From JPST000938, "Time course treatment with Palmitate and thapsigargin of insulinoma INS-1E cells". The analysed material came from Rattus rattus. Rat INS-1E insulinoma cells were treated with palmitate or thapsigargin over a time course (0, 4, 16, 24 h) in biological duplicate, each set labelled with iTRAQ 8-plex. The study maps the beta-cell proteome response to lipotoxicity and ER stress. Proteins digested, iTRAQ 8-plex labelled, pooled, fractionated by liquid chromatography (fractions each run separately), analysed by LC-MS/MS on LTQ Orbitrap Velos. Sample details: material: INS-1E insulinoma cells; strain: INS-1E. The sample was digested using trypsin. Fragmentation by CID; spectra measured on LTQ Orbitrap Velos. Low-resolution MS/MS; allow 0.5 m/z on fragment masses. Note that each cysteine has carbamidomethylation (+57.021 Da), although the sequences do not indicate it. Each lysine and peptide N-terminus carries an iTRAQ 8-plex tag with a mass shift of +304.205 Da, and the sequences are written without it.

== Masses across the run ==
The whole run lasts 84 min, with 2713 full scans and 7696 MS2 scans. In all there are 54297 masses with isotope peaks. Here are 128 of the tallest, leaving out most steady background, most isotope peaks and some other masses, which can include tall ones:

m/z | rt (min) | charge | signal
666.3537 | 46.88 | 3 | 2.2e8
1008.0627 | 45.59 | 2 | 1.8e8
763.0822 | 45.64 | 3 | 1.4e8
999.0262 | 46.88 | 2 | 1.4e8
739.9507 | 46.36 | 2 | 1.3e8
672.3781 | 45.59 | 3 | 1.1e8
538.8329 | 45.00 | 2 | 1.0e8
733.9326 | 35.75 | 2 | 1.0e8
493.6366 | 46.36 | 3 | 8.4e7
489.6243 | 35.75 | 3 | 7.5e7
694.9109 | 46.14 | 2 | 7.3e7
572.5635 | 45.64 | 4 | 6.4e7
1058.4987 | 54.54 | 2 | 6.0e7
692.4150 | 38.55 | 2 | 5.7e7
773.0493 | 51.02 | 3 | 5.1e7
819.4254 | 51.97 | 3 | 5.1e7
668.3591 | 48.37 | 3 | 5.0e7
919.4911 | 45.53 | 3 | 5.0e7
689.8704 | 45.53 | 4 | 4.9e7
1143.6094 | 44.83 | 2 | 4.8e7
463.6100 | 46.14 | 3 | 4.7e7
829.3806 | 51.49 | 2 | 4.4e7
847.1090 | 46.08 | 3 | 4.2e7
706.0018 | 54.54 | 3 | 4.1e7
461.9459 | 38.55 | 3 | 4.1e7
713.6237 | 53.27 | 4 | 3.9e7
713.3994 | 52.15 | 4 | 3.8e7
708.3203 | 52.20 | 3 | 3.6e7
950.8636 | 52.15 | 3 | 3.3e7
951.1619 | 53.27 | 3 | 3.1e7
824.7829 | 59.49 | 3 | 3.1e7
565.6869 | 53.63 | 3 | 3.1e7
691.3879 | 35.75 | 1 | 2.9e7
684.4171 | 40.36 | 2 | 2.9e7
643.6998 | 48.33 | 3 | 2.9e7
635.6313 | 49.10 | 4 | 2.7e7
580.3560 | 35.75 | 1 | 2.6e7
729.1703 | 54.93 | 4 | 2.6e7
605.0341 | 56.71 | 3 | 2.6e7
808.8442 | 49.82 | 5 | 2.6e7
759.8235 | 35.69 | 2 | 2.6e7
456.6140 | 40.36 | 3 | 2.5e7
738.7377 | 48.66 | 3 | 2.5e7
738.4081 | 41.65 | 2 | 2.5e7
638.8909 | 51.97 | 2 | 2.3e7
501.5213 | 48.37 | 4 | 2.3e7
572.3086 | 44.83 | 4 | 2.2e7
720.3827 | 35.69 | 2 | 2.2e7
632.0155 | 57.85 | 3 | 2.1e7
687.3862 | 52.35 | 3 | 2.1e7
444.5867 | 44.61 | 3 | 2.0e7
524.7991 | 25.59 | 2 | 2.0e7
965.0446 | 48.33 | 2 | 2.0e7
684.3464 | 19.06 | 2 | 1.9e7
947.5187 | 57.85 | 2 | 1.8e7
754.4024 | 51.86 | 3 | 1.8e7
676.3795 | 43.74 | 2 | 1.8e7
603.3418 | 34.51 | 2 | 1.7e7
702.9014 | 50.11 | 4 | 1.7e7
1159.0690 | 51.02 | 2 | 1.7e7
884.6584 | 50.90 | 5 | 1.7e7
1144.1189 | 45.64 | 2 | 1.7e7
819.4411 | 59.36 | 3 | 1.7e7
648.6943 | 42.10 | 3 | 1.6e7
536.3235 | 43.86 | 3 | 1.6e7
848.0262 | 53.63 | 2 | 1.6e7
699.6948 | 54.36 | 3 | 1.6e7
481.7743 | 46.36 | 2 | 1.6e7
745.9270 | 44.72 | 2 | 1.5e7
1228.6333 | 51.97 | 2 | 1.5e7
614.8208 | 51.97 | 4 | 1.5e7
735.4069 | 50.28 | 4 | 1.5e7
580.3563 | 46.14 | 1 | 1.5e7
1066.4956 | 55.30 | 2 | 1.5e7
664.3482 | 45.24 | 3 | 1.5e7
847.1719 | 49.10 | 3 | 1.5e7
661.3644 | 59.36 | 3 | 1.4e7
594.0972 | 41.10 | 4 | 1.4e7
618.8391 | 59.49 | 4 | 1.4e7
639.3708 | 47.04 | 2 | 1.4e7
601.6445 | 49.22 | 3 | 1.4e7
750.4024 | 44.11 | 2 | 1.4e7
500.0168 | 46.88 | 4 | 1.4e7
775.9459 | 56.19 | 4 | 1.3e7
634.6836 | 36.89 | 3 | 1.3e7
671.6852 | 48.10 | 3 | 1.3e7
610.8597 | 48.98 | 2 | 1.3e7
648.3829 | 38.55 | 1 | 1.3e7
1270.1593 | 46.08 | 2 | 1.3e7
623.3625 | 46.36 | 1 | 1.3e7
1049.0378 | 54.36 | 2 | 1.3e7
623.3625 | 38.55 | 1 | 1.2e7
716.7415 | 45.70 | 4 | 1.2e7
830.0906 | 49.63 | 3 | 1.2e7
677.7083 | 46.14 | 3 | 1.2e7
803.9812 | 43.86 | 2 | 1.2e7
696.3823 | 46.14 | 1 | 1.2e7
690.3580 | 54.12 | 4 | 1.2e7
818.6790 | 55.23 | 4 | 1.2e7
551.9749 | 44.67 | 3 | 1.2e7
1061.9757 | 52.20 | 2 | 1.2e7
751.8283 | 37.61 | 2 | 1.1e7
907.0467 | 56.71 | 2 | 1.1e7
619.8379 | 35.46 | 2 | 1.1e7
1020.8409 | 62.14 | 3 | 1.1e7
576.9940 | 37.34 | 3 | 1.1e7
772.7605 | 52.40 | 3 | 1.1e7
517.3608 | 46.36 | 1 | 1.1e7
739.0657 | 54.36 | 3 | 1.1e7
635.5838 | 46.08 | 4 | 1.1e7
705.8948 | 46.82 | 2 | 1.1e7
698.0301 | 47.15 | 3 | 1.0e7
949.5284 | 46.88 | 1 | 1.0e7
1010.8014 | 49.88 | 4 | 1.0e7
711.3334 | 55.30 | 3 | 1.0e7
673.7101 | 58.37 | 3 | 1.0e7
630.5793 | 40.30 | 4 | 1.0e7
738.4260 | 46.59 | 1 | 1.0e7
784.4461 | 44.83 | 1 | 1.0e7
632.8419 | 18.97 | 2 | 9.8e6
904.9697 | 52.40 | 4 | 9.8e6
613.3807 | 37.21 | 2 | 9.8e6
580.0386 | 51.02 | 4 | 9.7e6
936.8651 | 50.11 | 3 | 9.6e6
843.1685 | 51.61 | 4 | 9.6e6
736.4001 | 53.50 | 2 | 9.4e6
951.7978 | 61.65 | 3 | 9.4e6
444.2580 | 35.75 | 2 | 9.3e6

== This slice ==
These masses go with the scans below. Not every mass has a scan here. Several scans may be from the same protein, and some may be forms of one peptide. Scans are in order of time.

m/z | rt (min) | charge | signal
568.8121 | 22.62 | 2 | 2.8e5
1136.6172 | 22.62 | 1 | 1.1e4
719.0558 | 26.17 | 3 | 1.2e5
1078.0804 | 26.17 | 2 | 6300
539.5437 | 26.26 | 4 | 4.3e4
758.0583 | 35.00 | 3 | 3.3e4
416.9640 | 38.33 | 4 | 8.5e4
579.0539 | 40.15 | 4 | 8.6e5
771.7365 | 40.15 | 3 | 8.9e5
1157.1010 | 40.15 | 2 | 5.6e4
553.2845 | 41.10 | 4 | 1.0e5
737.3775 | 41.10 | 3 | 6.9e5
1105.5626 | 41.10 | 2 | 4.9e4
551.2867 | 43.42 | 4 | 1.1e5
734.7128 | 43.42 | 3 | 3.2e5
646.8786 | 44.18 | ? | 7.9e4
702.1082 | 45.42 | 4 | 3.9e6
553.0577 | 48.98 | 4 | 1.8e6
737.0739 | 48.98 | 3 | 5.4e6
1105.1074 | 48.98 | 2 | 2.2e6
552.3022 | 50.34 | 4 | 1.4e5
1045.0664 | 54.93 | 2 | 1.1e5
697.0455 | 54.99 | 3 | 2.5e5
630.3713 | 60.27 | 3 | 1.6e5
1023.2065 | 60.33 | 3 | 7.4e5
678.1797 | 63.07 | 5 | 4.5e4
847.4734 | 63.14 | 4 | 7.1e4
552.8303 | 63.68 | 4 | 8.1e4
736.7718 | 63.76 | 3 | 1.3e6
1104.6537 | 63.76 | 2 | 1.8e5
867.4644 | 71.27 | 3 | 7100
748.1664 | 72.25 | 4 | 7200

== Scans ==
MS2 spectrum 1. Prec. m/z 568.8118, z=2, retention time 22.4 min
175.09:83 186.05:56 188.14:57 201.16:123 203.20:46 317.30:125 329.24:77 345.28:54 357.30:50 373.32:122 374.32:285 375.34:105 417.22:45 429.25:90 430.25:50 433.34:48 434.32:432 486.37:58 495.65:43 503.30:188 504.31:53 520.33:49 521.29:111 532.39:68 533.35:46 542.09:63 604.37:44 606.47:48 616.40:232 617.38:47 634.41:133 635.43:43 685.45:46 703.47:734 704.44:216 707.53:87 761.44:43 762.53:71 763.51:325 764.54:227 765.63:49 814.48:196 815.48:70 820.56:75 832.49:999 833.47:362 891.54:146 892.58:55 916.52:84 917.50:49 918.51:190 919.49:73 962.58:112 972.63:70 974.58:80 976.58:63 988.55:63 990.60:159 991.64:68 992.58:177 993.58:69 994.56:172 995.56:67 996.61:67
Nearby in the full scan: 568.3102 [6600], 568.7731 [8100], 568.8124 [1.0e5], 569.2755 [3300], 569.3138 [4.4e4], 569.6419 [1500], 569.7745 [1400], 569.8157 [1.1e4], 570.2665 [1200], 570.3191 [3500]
Sequence: ESLEQAR
P(correct): 0.90
Next best: none
Source protein: Nesprin-2 (Syne2, A0A8I5ZNW6, Rattus norvegicus)
Peak identities: 175.09 is y1, 357.30 is y3-NH3, 374.32 is y3, 375.34 is y3 isotope, 434.32 is b1, 486.37 is y4-NH3, 503.30 is y4 or b2-H2O, 521.29 is b2, 606.47 is a3, 616.40 is y5 or b3-H2O, 634.41 is b3, 635.43 is b3 isotope, 685.45 is y6-H2O, 703.47 is y6, 704.44 is y6 isotope, 763.51 is b4, 891.54 is b5, 892.58 is b5 isotope, 962.58 is b6

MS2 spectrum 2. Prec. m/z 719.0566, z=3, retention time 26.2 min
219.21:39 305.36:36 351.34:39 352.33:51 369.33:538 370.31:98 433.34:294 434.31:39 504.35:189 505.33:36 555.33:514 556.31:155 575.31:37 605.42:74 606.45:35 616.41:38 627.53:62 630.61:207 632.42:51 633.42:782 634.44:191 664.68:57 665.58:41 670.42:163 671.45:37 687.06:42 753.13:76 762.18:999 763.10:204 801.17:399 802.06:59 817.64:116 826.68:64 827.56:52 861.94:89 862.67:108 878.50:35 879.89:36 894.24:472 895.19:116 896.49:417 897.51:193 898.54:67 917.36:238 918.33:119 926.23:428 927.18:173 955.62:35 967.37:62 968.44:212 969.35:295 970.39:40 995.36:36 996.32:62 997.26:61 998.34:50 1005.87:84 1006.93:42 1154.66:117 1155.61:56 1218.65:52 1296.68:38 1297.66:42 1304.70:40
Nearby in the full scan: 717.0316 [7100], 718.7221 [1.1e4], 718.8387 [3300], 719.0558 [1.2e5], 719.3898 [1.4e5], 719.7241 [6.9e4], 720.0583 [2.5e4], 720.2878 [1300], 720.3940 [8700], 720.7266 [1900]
Sequence: QAEPPKPEDGEPPR
P(correct): 0.99
Next best: none
Source protein: Proline-rich coiled-coil 2C (Prrc2c, A0ABK0LXS5, Rattus norvegicus)
Peak identities: 351.34 is y3-H2O, 352.33 is y3-NH3, 369.33 is y3, 370.31 is y3 isotope, 433.34 is b1, 434.31 is b1 isotope, 504.35 is b2, 505.33 is b2 isotope, 555.33 is y5, 556.31 is y5 isotope, 605.42 is a3, 616.41 is b3-NH3, 630.61 is b6++, 633.42 is b3, 634.44 is b3 isotope, 670.42 is y6, 671.45 is y6 isotope, 762.18 is y11++, 801.17 is b9++, 817.64 is y12-H2O++, 826.68 is y12++, 827.56 is b5, 861.94 is y13++, 878.50 is y8-H2O, 894.24 is b11++, 896.49 is y8, 897.51 is y8 isotope

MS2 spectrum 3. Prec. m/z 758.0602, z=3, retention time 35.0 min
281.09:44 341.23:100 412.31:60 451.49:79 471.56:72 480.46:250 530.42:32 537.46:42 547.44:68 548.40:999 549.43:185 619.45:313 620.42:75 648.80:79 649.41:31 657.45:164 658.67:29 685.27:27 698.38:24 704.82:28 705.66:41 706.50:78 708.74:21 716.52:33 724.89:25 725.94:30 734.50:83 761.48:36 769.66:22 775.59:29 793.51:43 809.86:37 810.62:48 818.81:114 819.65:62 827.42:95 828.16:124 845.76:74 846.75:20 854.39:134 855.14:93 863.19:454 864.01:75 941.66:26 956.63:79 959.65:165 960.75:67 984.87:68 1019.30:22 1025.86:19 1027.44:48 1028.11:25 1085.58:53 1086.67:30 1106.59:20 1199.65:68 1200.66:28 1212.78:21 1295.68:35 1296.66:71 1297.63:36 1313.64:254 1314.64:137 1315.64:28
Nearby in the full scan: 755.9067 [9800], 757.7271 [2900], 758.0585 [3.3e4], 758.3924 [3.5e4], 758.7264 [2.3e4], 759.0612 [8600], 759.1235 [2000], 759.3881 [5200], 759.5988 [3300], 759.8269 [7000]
Sequence: GSGISSYENNPQDAPK
P(correct): 0.99
Next best: none
Source protein: Ectonucleoside triphosphate diphosphohydrolase 3 (Entpd3, A0A0G2K5S7, Rattus norvegicus)
Peak identities: 451.49 is y1, 480.46 is y6++, 530.42 is y2-H2O, 537.46 is y7++, 548.40 is y2, 549.43 is y2 isotope, 619.45 is y3 or b4, 657.45 is b10++, 706.50 is b5, 716.52 is y4-H2O, 734.50 is y4, 793.51 is b6, 827.42 is b13++ or y12++, 854.39 is b14-H2O++ or b14-NH3++, 863.19 is b14++, 941.66 is y6-H2O, 956.63 is b7, 959.65 is y6, 960.75 is y6 isotope, 1085.58 is b8, 1086.67 is b8 isotope, 1199.65 is b9, 1200.66 is b9 isotope, 1295.68 is b10-H2O, 1296.66 is b10-NH3, 1297.63 is b10-NH3 isotope, 1313.64 is b10, 1314.64 is b10 isotope

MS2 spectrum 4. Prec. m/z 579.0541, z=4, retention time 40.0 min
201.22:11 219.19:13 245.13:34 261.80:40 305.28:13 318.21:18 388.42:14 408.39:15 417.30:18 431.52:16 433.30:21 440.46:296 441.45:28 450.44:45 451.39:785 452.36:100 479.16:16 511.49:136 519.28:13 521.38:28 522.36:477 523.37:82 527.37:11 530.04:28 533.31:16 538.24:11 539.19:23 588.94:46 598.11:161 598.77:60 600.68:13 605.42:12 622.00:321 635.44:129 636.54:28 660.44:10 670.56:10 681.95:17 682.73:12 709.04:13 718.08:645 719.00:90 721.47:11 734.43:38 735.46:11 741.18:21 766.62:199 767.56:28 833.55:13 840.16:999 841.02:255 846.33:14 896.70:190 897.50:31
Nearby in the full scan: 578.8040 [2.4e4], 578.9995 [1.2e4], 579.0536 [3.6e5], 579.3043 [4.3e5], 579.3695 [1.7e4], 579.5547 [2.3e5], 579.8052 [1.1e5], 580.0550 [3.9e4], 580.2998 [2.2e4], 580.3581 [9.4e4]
Sequence: QGDEVSVHYDPM[+15.9949]IAK
P(correct): 0.99
Next best: none
Source protein: Methylcrotonoyl-CoA carboxylase subunit alpha, mitochondrial (Mccc1, Q5I0C3, Rattus norvegicus)
Peak identities: 261.80 is y2++, 440.46 is y5++, 451.39 is y1, 452.36 is y1 isotope, 522.36 is y2, 523.37 is y2 isotope, 635.44 is y3, 636.54 is y3 isotope, 718.08 is b10++, 734.43 is b4, 735.46 is b4 isotope, 741.18 is y10++, 766.62 is b11++, 840.16 is b12++, 896.70 is b13++

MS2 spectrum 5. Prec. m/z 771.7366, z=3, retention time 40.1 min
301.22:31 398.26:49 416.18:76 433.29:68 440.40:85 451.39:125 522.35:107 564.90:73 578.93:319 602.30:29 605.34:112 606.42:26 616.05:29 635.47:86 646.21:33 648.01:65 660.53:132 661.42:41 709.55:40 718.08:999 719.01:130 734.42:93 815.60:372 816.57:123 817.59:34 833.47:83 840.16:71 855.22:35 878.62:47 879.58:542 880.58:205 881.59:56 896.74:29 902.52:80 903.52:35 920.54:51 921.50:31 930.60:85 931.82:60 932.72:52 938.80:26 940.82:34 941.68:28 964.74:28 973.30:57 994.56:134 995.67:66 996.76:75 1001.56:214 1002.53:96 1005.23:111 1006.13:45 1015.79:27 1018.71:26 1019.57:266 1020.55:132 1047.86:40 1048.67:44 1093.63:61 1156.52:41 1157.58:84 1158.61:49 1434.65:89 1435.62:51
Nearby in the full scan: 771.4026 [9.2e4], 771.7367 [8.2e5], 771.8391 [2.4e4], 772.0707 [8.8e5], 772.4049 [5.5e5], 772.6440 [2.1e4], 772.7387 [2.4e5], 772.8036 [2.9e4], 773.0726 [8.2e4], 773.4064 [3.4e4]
Same neutral mass as scan 4, in a different charge state and at about the same time. Shared peaks include that scan's b4, b10++, b12++, y1, y2, y3 and y5++.
Sequence: QGDEVSVHYDPM[+15.9949]IAK
P(correct): 0.99
Next best: none
Source protein: Methylcrotonoyl-CoA carboxylase subunit alpha, mitochondrial (Mccc1, Q5I0C3, Rattus norvegicus)
Peak identities: 440.40 is y5++, 451.39 is y1, 522.35 is y2, 578.93 is b8++, 605.34 is b3, 606.42 is b3 isotope, 635.47 is y3, 648.01 is y8++, 660.53 is b9++, 718.08 is b10++, 734.42 is b4, 833.47 is b5, 840.16 is b12++, 855.22 is y12++, 879.58 is y5, 880.58 is y5 isotope, 902.52 is b6-H2O, 903.52 is b6-H2O isotope, 920.54 is b6, 921.50 is b6 isotope, 994.56 is y6, 995.67 is y6 isotope, 1001.56 is b7-H2O, 1002.53 is b7-H2O isotope, 1019.57 is b7, 1020.55 is b7 isotope, 1156.52 is b8, 1157.58 is y7, 1158.61 is y7 isotope, 1434.65 is b10, 1435.62 is b10 isotope

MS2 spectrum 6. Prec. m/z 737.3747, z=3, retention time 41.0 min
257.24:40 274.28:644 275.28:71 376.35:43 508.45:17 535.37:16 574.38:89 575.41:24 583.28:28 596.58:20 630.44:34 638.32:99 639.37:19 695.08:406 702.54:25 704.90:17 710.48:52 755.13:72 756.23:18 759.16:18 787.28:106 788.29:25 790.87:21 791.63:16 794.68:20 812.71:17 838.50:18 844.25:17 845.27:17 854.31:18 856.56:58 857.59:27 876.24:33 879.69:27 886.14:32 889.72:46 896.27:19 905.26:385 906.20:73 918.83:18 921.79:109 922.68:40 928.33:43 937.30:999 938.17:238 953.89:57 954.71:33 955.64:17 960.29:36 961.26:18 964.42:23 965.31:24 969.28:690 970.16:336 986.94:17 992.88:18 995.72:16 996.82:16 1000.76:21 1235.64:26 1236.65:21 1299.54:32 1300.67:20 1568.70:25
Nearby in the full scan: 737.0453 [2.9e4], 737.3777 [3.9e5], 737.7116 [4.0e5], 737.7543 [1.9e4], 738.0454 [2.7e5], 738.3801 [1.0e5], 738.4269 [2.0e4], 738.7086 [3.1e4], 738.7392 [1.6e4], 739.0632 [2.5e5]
Sequence: AM[+15.9949]DNM[+15.9949]TVRVPEAVADVR
P(correct): 0.99
Next best: none
Source protein: Adrenodoxin, mitochondrial (Fdx1, P24483, Rattus norvegicus)
Peak identities: 257.24 is y2-NH3, 274.28 is y2, 376.35 is b1, 630.44 is y6, 638.32 is b3, 639.37 is b3 isotope, 787.28 is y14++, 790.87 is b11++, 856.56 is y8, 857.59 is y8 isotope, 876.24 is b13++, 955.64 is y9, 969.28 is b15++

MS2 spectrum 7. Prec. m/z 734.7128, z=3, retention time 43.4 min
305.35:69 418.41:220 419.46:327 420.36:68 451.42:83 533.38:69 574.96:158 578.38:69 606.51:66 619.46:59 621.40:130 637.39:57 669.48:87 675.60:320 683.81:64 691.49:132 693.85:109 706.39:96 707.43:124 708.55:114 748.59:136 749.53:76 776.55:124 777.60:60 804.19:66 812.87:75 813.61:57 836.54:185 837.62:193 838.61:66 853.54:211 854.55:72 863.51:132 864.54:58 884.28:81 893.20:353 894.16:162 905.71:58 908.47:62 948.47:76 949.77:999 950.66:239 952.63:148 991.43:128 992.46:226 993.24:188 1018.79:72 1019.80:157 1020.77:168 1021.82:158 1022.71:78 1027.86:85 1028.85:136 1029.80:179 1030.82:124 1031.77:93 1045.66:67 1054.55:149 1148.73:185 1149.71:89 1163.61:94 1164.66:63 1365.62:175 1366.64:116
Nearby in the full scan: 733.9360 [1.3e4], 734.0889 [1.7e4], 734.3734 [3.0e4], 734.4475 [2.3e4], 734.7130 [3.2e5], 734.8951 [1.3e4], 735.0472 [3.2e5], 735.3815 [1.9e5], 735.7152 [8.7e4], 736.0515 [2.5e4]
Sequence: LCEEW[+31.9898]PVDETKR
P(correct): 0.90
Next best: none
Source protein: Ubiquinol-cytochrome-c reductase complex assembly factor 2 (Uqcc2, B5DFN3, Rattus norvegicus)
Peak identities: 418.41 is b1, 419.46 is y4++, 574.96 is y7++, 578.38 is b2, 691.49 is y3-NH3, 707.43 is b3, 708.55 is y3, 748.59 is y9++, 812.87 is y10++, 836.54 is b4, 837.62 is y4, 838.61 is y4 isotope, 893.20 is y11++, 952.63 is y5, 1054.55 is b5, 1148.73 is y7, 1149.71 is y7 isotope, 1365.62 is b8, 1366.64 is b8 isotope

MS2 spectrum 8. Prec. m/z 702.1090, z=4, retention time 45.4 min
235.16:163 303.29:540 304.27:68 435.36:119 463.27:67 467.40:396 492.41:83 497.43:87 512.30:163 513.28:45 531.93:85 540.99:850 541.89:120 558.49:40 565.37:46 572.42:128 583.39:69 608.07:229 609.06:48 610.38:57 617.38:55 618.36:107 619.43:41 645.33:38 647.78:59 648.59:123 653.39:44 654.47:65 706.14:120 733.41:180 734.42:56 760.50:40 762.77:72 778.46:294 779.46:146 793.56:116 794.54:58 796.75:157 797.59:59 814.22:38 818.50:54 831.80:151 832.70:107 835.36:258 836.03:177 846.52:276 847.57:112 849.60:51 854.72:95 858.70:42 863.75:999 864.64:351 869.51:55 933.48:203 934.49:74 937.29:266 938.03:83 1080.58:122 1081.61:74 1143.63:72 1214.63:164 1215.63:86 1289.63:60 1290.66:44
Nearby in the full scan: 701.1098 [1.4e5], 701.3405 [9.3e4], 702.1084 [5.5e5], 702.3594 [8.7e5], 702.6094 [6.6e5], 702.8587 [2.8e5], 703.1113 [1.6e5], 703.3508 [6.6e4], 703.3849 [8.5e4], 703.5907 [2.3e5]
Sequence: SAM[+15.9949]AHDPIAPVLSDPHLDTVDQR
P(correct): 0.99
Next best: none
Source protein: FAM20 C-terminal domain-containing protein (Fam20b, A6ID16, Rattus norvegicus)
Peak identities: 303.29 is y2, 435.36 is a2, 463.27 is b2, 467.40 is b6++, 492.41 is y8++, 540.99 is y9++, 572.42 is b8++, 608.07 is b9++, 610.38 is b3, 618.36 is y5, 619.43 is y5 isotope, 653.39 is a4, 706.14 is b11++, 733.41 is y6, 734.42 is y6 isotope, 796.75 is y14++ or b20+++, 818.50 is b5, 831.80 is y15++, 835.36 is b21+++, 846.52 is y7, 847.57 is y7 isotope, 854.72 is b14-H2O++, 863.75 is b14++, 933.48 is b6, 934.49 is b6 isotope, 937.29 is y17++, 1080.58 is y9, 1081.61 is y9 isotope, 1143.63 is b8, 1214.63 is b9, 1215.63 is b9 isotope

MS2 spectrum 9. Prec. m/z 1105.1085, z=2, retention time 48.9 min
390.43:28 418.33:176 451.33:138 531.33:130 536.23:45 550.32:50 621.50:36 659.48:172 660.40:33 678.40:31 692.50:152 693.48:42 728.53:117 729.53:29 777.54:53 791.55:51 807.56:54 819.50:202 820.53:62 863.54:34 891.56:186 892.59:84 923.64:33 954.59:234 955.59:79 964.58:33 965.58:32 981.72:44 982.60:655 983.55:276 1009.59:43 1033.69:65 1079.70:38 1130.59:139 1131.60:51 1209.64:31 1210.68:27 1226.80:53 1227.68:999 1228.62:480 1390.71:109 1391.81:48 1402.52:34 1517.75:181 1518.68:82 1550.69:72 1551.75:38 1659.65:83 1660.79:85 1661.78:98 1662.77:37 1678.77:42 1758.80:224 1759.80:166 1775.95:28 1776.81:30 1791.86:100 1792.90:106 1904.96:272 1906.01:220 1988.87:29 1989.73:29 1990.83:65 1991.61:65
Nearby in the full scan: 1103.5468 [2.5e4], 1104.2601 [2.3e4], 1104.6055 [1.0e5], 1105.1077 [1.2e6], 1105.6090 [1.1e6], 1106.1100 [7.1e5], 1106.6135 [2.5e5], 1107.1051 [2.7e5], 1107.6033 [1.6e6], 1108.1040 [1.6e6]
Sequence: LLQCYPPPEDAAVK
P(correct): 0.99
Next best: none
Source protein: a variant or close relative of AP-2 complex subunit alpha-2 (Ap2a2, P18484, Rattus norvegicus)
Peak identities: 390.43 is a1, 418.33 is b1, 451.33 is y1, 531.33 is b2, 550.32 is y2, 621.50 is y3, 659.48 is b3, 660.40 is b3 isotope, 692.50 is y4, 693.48 is y4 isotope, 791.55 is a4, 807.56 is y5, 819.50 is b4, 820.53 is b4 isotope, 954.59 is a5, 964.58 is b5-H2O, 982.60 is b5, 983.55 is b5 isotope, 1033.69 is y7, 1079.70 is b6, 1130.59 is y8, 1131.60 is y8 isotope, 1209.64 is y9-H2O, 1227.68 is y9, 1228.62 is y9 isotope, 1390.71 is y10, 1391.81 is y10 isotope, 1517.75 is b10, 1518.68 is b10 isotope, 1550.69 is y11, 1551.75 is y11 isotope, 1661.78 is y12-NH3, 1662.77 is y12-NH3 isotope, 1678.77 is y12, 1758.80 is b13, 1759.80 is b13 isotope, 1791.86 is y13, 1792.90 is y13 isotope

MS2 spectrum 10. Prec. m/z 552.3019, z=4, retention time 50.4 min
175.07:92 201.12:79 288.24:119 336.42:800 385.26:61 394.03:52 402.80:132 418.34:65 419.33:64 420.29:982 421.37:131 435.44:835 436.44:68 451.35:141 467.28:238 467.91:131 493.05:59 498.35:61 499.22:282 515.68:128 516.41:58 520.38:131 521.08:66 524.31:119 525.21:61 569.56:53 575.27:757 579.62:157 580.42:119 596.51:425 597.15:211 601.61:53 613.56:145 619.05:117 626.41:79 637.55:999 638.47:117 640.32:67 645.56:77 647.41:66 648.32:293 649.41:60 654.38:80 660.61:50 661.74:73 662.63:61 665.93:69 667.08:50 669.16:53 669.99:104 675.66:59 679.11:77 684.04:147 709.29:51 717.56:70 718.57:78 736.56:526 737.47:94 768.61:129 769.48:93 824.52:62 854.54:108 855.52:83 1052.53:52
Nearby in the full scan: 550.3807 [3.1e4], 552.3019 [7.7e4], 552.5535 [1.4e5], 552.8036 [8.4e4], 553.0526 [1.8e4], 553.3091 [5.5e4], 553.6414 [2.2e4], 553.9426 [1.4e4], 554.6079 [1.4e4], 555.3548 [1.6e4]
Sequence: DLDRLLQDM[+15.9949]DINRLR
P(correct): 0.99
Next best: none
Source protein: Lipopolysaccharide-responsive and beige-like anchor protein (Lrba, A0A0G2JYR4, Rattus norvegicus)
Peak identities: 175.07 is y1, 288.24 is y2, 336.42 is y5++, 402.80 is b4++, 420.29 is b1, 421.37 is b1 isotope, 467.28 is y7++, 520.38 is y12+++, 596.51 is y14+++, 637.55 is b8++, 645.56 is y10++, 648.32 is b3, 649.41 is b3 isotope, 654.38 is y5-NH3, 768.61 is b10++

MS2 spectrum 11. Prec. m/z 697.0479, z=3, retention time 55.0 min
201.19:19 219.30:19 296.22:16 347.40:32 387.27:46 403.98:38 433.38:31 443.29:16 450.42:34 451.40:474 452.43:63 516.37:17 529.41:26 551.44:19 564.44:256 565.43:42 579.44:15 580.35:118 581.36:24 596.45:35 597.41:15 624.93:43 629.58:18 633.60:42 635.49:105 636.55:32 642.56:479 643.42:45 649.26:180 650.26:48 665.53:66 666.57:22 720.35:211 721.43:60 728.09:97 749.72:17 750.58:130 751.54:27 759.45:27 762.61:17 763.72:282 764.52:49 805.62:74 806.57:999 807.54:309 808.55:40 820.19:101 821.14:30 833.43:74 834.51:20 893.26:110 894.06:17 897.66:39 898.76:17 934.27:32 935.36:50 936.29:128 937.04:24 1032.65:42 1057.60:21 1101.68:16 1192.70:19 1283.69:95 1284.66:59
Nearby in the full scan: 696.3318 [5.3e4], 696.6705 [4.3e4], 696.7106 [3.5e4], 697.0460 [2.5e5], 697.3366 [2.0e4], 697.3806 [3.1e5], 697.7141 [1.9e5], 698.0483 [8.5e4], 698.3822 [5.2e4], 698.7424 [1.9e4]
Sequence: GAM[+15.9949]LLPECFDALK
P(correct): 0.99
Next best: none
Source protein: Nesprin-2 (Syne2, A0A8I5ZNW6, Rattus norvegicus)
Peak identities: 451.40 is y1, 529.41 is y6++, 564.44 is y2, 565.43 is y2 isotope, 580.35 is b3, 581.36 is b3 isotope, 635.49 is y3, 636.55 is y3 isotope, 642.56 is y8++, 728.09 is b10++, 750.58 is y4, 751.54 is y4 isotope, 763.72 is b11++, 806.57 is b5, 807.54 is b5 isotope, 820.19 is b12++ or y11-H2O++, 897.66 is y5, 898.76 is y5 isotope, 1032.65 is b7, 1057.60 is y6, 1192.70 is b8, 1283.69 is y8, 1284.66 is y8 isotope

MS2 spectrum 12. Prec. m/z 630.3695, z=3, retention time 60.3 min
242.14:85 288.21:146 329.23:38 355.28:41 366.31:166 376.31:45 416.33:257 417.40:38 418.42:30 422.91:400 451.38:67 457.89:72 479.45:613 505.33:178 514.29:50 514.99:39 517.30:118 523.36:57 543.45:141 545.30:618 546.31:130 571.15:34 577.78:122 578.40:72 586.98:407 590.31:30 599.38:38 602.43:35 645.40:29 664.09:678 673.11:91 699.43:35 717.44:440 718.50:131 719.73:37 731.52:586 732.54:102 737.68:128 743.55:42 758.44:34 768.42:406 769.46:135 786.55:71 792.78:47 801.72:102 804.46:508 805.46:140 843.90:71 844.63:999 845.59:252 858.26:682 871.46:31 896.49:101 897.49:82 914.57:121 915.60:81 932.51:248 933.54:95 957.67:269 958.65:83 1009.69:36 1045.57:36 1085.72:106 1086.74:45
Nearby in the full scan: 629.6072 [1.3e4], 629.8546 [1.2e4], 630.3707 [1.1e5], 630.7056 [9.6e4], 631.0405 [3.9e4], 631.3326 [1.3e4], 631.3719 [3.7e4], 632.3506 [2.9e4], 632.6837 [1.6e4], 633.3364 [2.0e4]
Sequence: AELLLLQSTAEQLR
P(correct): 0.99
Next best: none
Source protein: Neuronal pentraxin receptor (Nptxr, O35764, Rattus norvegicus)
Peak identities: 288.21 is y2, 366.31 is b4++, 376.31 is b1, 416.33 is y3, 417.40 is y3 isotope, 422.91 is b5++, 457.89 is y8-H2O++, 479.45 is b6++, 505.33 is b2, 514.29 is y9-H2O++, 523.36 is y9++, 543.45 is b7++, 545.30 is y4, 546.31 is y4 isotope, 586.98 is b8++, 599.38 is y5-NH3, 664.09 is b10-H2O++, 673.11 is b10++, 699.43 is y6-H2O, 717.44 is y6, 718.50 is y6 isotope, 731.52 is b4, 732.54 is b4 isotope, 737.68 is b11++, 801.72 is b12++, 804.46 is y7, 805.46 is y7 isotope, 844.63 is b5, 845.59 is b5 isotope, 858.26 is b13++, 932.51 is y8, 933.54 is y8 isotope, 957.67 is b6, 958.65 is b6 isotope, 1045.57 is y9, 1085.72 is b7, 1086.74 is b7 isotope

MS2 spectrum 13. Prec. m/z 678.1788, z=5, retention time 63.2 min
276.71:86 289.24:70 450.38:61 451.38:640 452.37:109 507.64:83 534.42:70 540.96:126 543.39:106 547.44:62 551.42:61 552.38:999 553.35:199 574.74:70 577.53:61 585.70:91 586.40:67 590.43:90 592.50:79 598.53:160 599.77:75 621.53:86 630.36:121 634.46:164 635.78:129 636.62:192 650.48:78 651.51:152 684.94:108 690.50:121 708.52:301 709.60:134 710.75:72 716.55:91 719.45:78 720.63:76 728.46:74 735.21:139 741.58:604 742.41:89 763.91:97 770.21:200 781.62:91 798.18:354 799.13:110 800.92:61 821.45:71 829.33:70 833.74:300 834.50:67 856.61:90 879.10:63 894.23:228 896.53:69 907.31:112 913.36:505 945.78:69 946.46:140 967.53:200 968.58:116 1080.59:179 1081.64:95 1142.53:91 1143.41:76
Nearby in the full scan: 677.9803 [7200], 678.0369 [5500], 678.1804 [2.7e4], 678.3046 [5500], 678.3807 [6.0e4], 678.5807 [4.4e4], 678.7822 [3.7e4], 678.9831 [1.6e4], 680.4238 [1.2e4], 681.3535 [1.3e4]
Sequence: EEAFDAICQLIAGKEPANIGVTK
P(correct): 0.99
Next best: none
Source protein: Tubulin polymerization-promoting protein family member 3 (Tppp3, Q5PPN5, Rattus norvegicus)
Peak identities: 276.71 is y2++, 451.38 is y1, 452.37 is y1 isotope, 534.42 is y2-H2O, 540.96 is b7++, 552.38 is y2, 553.35 is y2 isotope, 598.53 is y12+++, 634.46 is b3 or y3-NH3, 651.51 is y3, 690.50 is y4-H2O, 708.52 is y4, 709.60 is y4 isotope, 716.55 is y15+++, 741.58 is b10++, 798.18 is b11++, 821.45 is y5, 833.74 is b12++, 896.53 is b5, 967.53 is b6, 968.58 is b6 isotope, 1080.59 is b7, 1081.64 is b7 isotope, 1142.53 is b15++

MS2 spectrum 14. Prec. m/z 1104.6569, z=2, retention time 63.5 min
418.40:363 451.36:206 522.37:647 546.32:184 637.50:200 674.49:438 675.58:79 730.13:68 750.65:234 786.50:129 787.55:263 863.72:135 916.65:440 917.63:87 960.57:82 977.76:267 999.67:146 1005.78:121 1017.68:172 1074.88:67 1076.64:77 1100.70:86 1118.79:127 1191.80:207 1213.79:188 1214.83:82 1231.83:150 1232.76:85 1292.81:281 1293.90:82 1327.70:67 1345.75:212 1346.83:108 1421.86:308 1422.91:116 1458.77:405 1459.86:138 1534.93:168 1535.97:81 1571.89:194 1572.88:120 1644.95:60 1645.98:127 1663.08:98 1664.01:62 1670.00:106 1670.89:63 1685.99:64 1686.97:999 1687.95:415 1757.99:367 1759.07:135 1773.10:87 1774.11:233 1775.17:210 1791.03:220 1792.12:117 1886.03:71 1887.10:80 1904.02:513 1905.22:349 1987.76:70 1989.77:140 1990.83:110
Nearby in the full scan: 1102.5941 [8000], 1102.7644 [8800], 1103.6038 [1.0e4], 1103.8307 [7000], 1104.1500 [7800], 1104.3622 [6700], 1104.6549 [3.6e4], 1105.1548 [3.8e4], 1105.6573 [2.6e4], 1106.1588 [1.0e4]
Sequence: IQQIETTLNILDAK
P(correct): 0.99
Next best: none
Source protein: WASH complex subunit 3 (Washc3, D3ZKX1, Rattus norvegicus)
Peak identities: 418.40 is b1, 451.36 is y1, 522.37 is y2, 546.32 is b2, 637.50 is y3, 674.49 is b3, 675.58 is b3 isotope, 750.65 is y4, 787.55 is b4, 863.72 is y5, 916.65 is b5, 917.63 is b5 isotope, 960.57 is y6-NH3, 977.76 is y6, 999.67 is b6-H2O, 1017.68 is b6, 1100.70 is b7-H2O, 1118.79 is b7, 1191.80 is y8, 1213.79 is b8-H2O, 1214.83 is b8-H2O isotope, 1231.83 is b8, 1232.76 is b8 isotope, 1292.81 is y9, 1293.90 is y9 isotope, 1327.70 is b9-H2O, 1345.75 is b9, 1346.83 is b9 isotope, 1421.86 is y10, 1422.91 is y10 isotope, 1458.77 is b10, 1459.86 is b10 isotope, 1534.93 is y11, 1535.97 is y11 isotope, 1571.89 is b11, 1572.88 is b11 isotope, 1644.95 is y12-H2O, 1645.98 is y12-NH3, 1663.08 is y12, 1664.01 is y12 isotope, 1670.00 is b12-NH3, 1670.89 is b12-NH3 isotope, 1686.97 is b12, 1687.95 is b12 isotope, 1757.99 is b13, 1759.07 is b13 isotope, 1773.10 is y13-H2O, 1774.11 is y13-NH3, 1775.17 is y13-NH3 isotope, 1791.03 is y13, 1792.12 is y13 isotope

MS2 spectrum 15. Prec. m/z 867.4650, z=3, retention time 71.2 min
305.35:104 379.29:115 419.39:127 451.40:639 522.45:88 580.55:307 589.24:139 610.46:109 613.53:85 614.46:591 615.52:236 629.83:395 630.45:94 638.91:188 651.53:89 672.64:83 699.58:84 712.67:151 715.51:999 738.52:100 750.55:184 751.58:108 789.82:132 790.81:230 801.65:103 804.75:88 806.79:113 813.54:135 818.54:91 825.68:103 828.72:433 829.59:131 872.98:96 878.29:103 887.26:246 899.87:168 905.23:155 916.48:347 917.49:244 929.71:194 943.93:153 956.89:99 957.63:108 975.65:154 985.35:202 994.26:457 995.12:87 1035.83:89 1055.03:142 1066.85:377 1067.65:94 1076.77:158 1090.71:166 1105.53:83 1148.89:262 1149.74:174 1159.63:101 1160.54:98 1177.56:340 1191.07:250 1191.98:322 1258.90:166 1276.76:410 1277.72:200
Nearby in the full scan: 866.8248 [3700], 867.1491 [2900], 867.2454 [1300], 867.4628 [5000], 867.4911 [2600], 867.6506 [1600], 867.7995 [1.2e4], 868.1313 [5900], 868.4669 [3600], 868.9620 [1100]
Sequence: NGPVEGAFTVFSDFLTYK
P(correct): 0.99
Next best: none
Source protein: Cathepsin B (Ctsb, P00787, Rattus norvegicus)
Peak identities: 419.39 is b1, 451.40 is y1, 580.55 is b9-H2O++, 614.46 is y2, 615.52 is y2 isotope, 629.83 is b10-H2O++, 638.91 is b10++, 672.64 is b4, 712.67 is y9++ or b11++, 715.51 is y3, 801.65 is b5, 813.54 is b13++, 828.72 is y4, 829.59 is y4 isotope, 887.26 is b14++, 929.71 is b7, 943.93 is b15++, 957.63 is y5-H2O, 975.65 is y5, 994.26 is b16++, 1066.85 is b17-H2O++, 1076.77 is b8, 1090.71 is y6, 1159.63 is y7-H2O or b9-H2O, 1177.56 is y7 or b9, 1276.76 is b10, 1277.72 is b10 isotope

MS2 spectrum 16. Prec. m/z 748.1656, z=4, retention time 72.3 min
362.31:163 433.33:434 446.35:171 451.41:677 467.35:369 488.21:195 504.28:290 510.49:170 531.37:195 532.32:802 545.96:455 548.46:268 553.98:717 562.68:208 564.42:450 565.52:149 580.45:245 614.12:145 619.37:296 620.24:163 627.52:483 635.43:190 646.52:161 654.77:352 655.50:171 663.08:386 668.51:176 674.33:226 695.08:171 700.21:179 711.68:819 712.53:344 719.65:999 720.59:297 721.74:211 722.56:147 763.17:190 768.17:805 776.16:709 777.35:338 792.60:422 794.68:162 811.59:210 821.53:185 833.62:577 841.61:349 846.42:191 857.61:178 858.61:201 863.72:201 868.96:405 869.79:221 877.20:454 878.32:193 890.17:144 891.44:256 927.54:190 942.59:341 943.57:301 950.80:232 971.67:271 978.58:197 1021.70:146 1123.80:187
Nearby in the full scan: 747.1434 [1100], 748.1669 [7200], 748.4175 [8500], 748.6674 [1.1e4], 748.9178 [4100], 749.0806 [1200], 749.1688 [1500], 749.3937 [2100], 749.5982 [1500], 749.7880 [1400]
Sequence: none found

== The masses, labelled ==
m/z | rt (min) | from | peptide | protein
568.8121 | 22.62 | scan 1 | ESLEQAR | Syne2
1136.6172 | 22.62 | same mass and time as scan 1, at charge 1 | ESLEQAR | Syne2
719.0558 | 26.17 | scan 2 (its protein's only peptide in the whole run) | QAEPPKPEDGEPPR | Prrc2c (rests on one peptide)
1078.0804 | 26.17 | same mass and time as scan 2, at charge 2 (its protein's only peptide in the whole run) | QAEPPKPEDGEPPR | Prrc2c (rests on one peptide)
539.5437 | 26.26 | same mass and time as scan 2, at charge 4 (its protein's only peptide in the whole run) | QAEPPKPEDGEPPR | Prrc2c (rests on one peptide)
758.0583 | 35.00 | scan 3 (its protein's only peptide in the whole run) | GSGISSYENNPQDAPK | Entpd3 (rests on one peptide)
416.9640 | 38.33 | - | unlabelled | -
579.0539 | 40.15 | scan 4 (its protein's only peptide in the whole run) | QGDEVSVHYDPM[+15.9949]IAK | Mccc1 (rests on one peptide)
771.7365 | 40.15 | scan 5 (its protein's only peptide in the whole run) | QGDEVSVHYDPM[+15.9949]IAK | Mccc1 (rests on one peptide)
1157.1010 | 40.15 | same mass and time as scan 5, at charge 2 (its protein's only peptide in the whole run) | QGDEVSVHYDPM[+15.9949]IAK | Mccc1 (rests on one peptide)
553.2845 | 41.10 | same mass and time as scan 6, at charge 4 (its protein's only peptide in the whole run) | AM[+15.9949]DNM[+15.9949]TVRVPEAVADVR | Fdx1 (rests on one peptide)
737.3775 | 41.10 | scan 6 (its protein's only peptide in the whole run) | AM[+15.9949]DNM[+15.9949]TVRVPEAVADVR | Fdx1 (rests on one peptide)
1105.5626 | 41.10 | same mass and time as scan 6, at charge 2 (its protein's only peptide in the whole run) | AM[+15.9949]DNM[+15.9949]TVRVPEAVADVR | Fdx1 (rests on one peptide)
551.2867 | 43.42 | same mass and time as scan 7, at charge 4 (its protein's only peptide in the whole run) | LCEEW[+31.9898]PVDETKR | Uqcc2 (rests on one peptide)
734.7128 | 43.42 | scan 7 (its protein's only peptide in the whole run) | LCEEW[+31.9898]PVDETKR | Uqcc2 (rests on one peptide)
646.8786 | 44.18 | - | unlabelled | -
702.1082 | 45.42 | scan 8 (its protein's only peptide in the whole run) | SAM[+15.9949]AHDPIAPVLSDPHLDTVDQR | Fam20b (rests on one peptide)
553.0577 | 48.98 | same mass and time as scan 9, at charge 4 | LLQCYPPPEDAAVK | a variant or close relative of Ap2a2
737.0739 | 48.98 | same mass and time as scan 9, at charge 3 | LLQCYPPPEDAAVK | a variant or close relative of Ap2a2
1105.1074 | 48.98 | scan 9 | LLQCYPPPEDAAVK | a variant or close relative of Ap2a2
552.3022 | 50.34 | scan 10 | DLDRLLQDM[+15.9949]DINRLR | Lrba
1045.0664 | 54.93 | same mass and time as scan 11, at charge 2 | GAM[+15.9949]LLPECFDALK | Syne2
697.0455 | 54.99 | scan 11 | GAM[+15.9949]LLPECFDALK | Syne2
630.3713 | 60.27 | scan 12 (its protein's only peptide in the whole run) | AELLLLQSTAEQLR | Nptxr (rests on one peptide)
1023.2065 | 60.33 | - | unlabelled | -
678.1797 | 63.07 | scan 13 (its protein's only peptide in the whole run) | EEAFDAICQLIAGKEPANIGVTK | Tppp3 (rests on one peptide)
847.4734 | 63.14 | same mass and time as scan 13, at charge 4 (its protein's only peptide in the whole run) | EEAFDAICQLIAGKEPANIGVTK | Tppp3 (rests on one peptide)
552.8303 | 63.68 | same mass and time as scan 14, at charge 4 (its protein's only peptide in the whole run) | IQQIETTLNILDAK | Washc3 (rests on one peptide)
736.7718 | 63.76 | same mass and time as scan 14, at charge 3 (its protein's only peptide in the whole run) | IQQIETTLNILDAK | Washc3 (rests on one peptide)
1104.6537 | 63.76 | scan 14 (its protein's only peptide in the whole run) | IQQIETTLNILDAK | Washc3 (rests on one peptide)
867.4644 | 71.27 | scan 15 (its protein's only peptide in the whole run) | NGPVEGAFTVFSDFLTYK | Ctsb (rests on one peptide)
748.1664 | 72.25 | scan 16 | unlabelled | -

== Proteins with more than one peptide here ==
- Scans 1 and 11: 2 peptides of Nesprin-2 (Syne2, A0A8I5ZNW6, Rattus norvegicus). These scans cover residues 3295-3301 and 4597-4609 of its 6900 residues.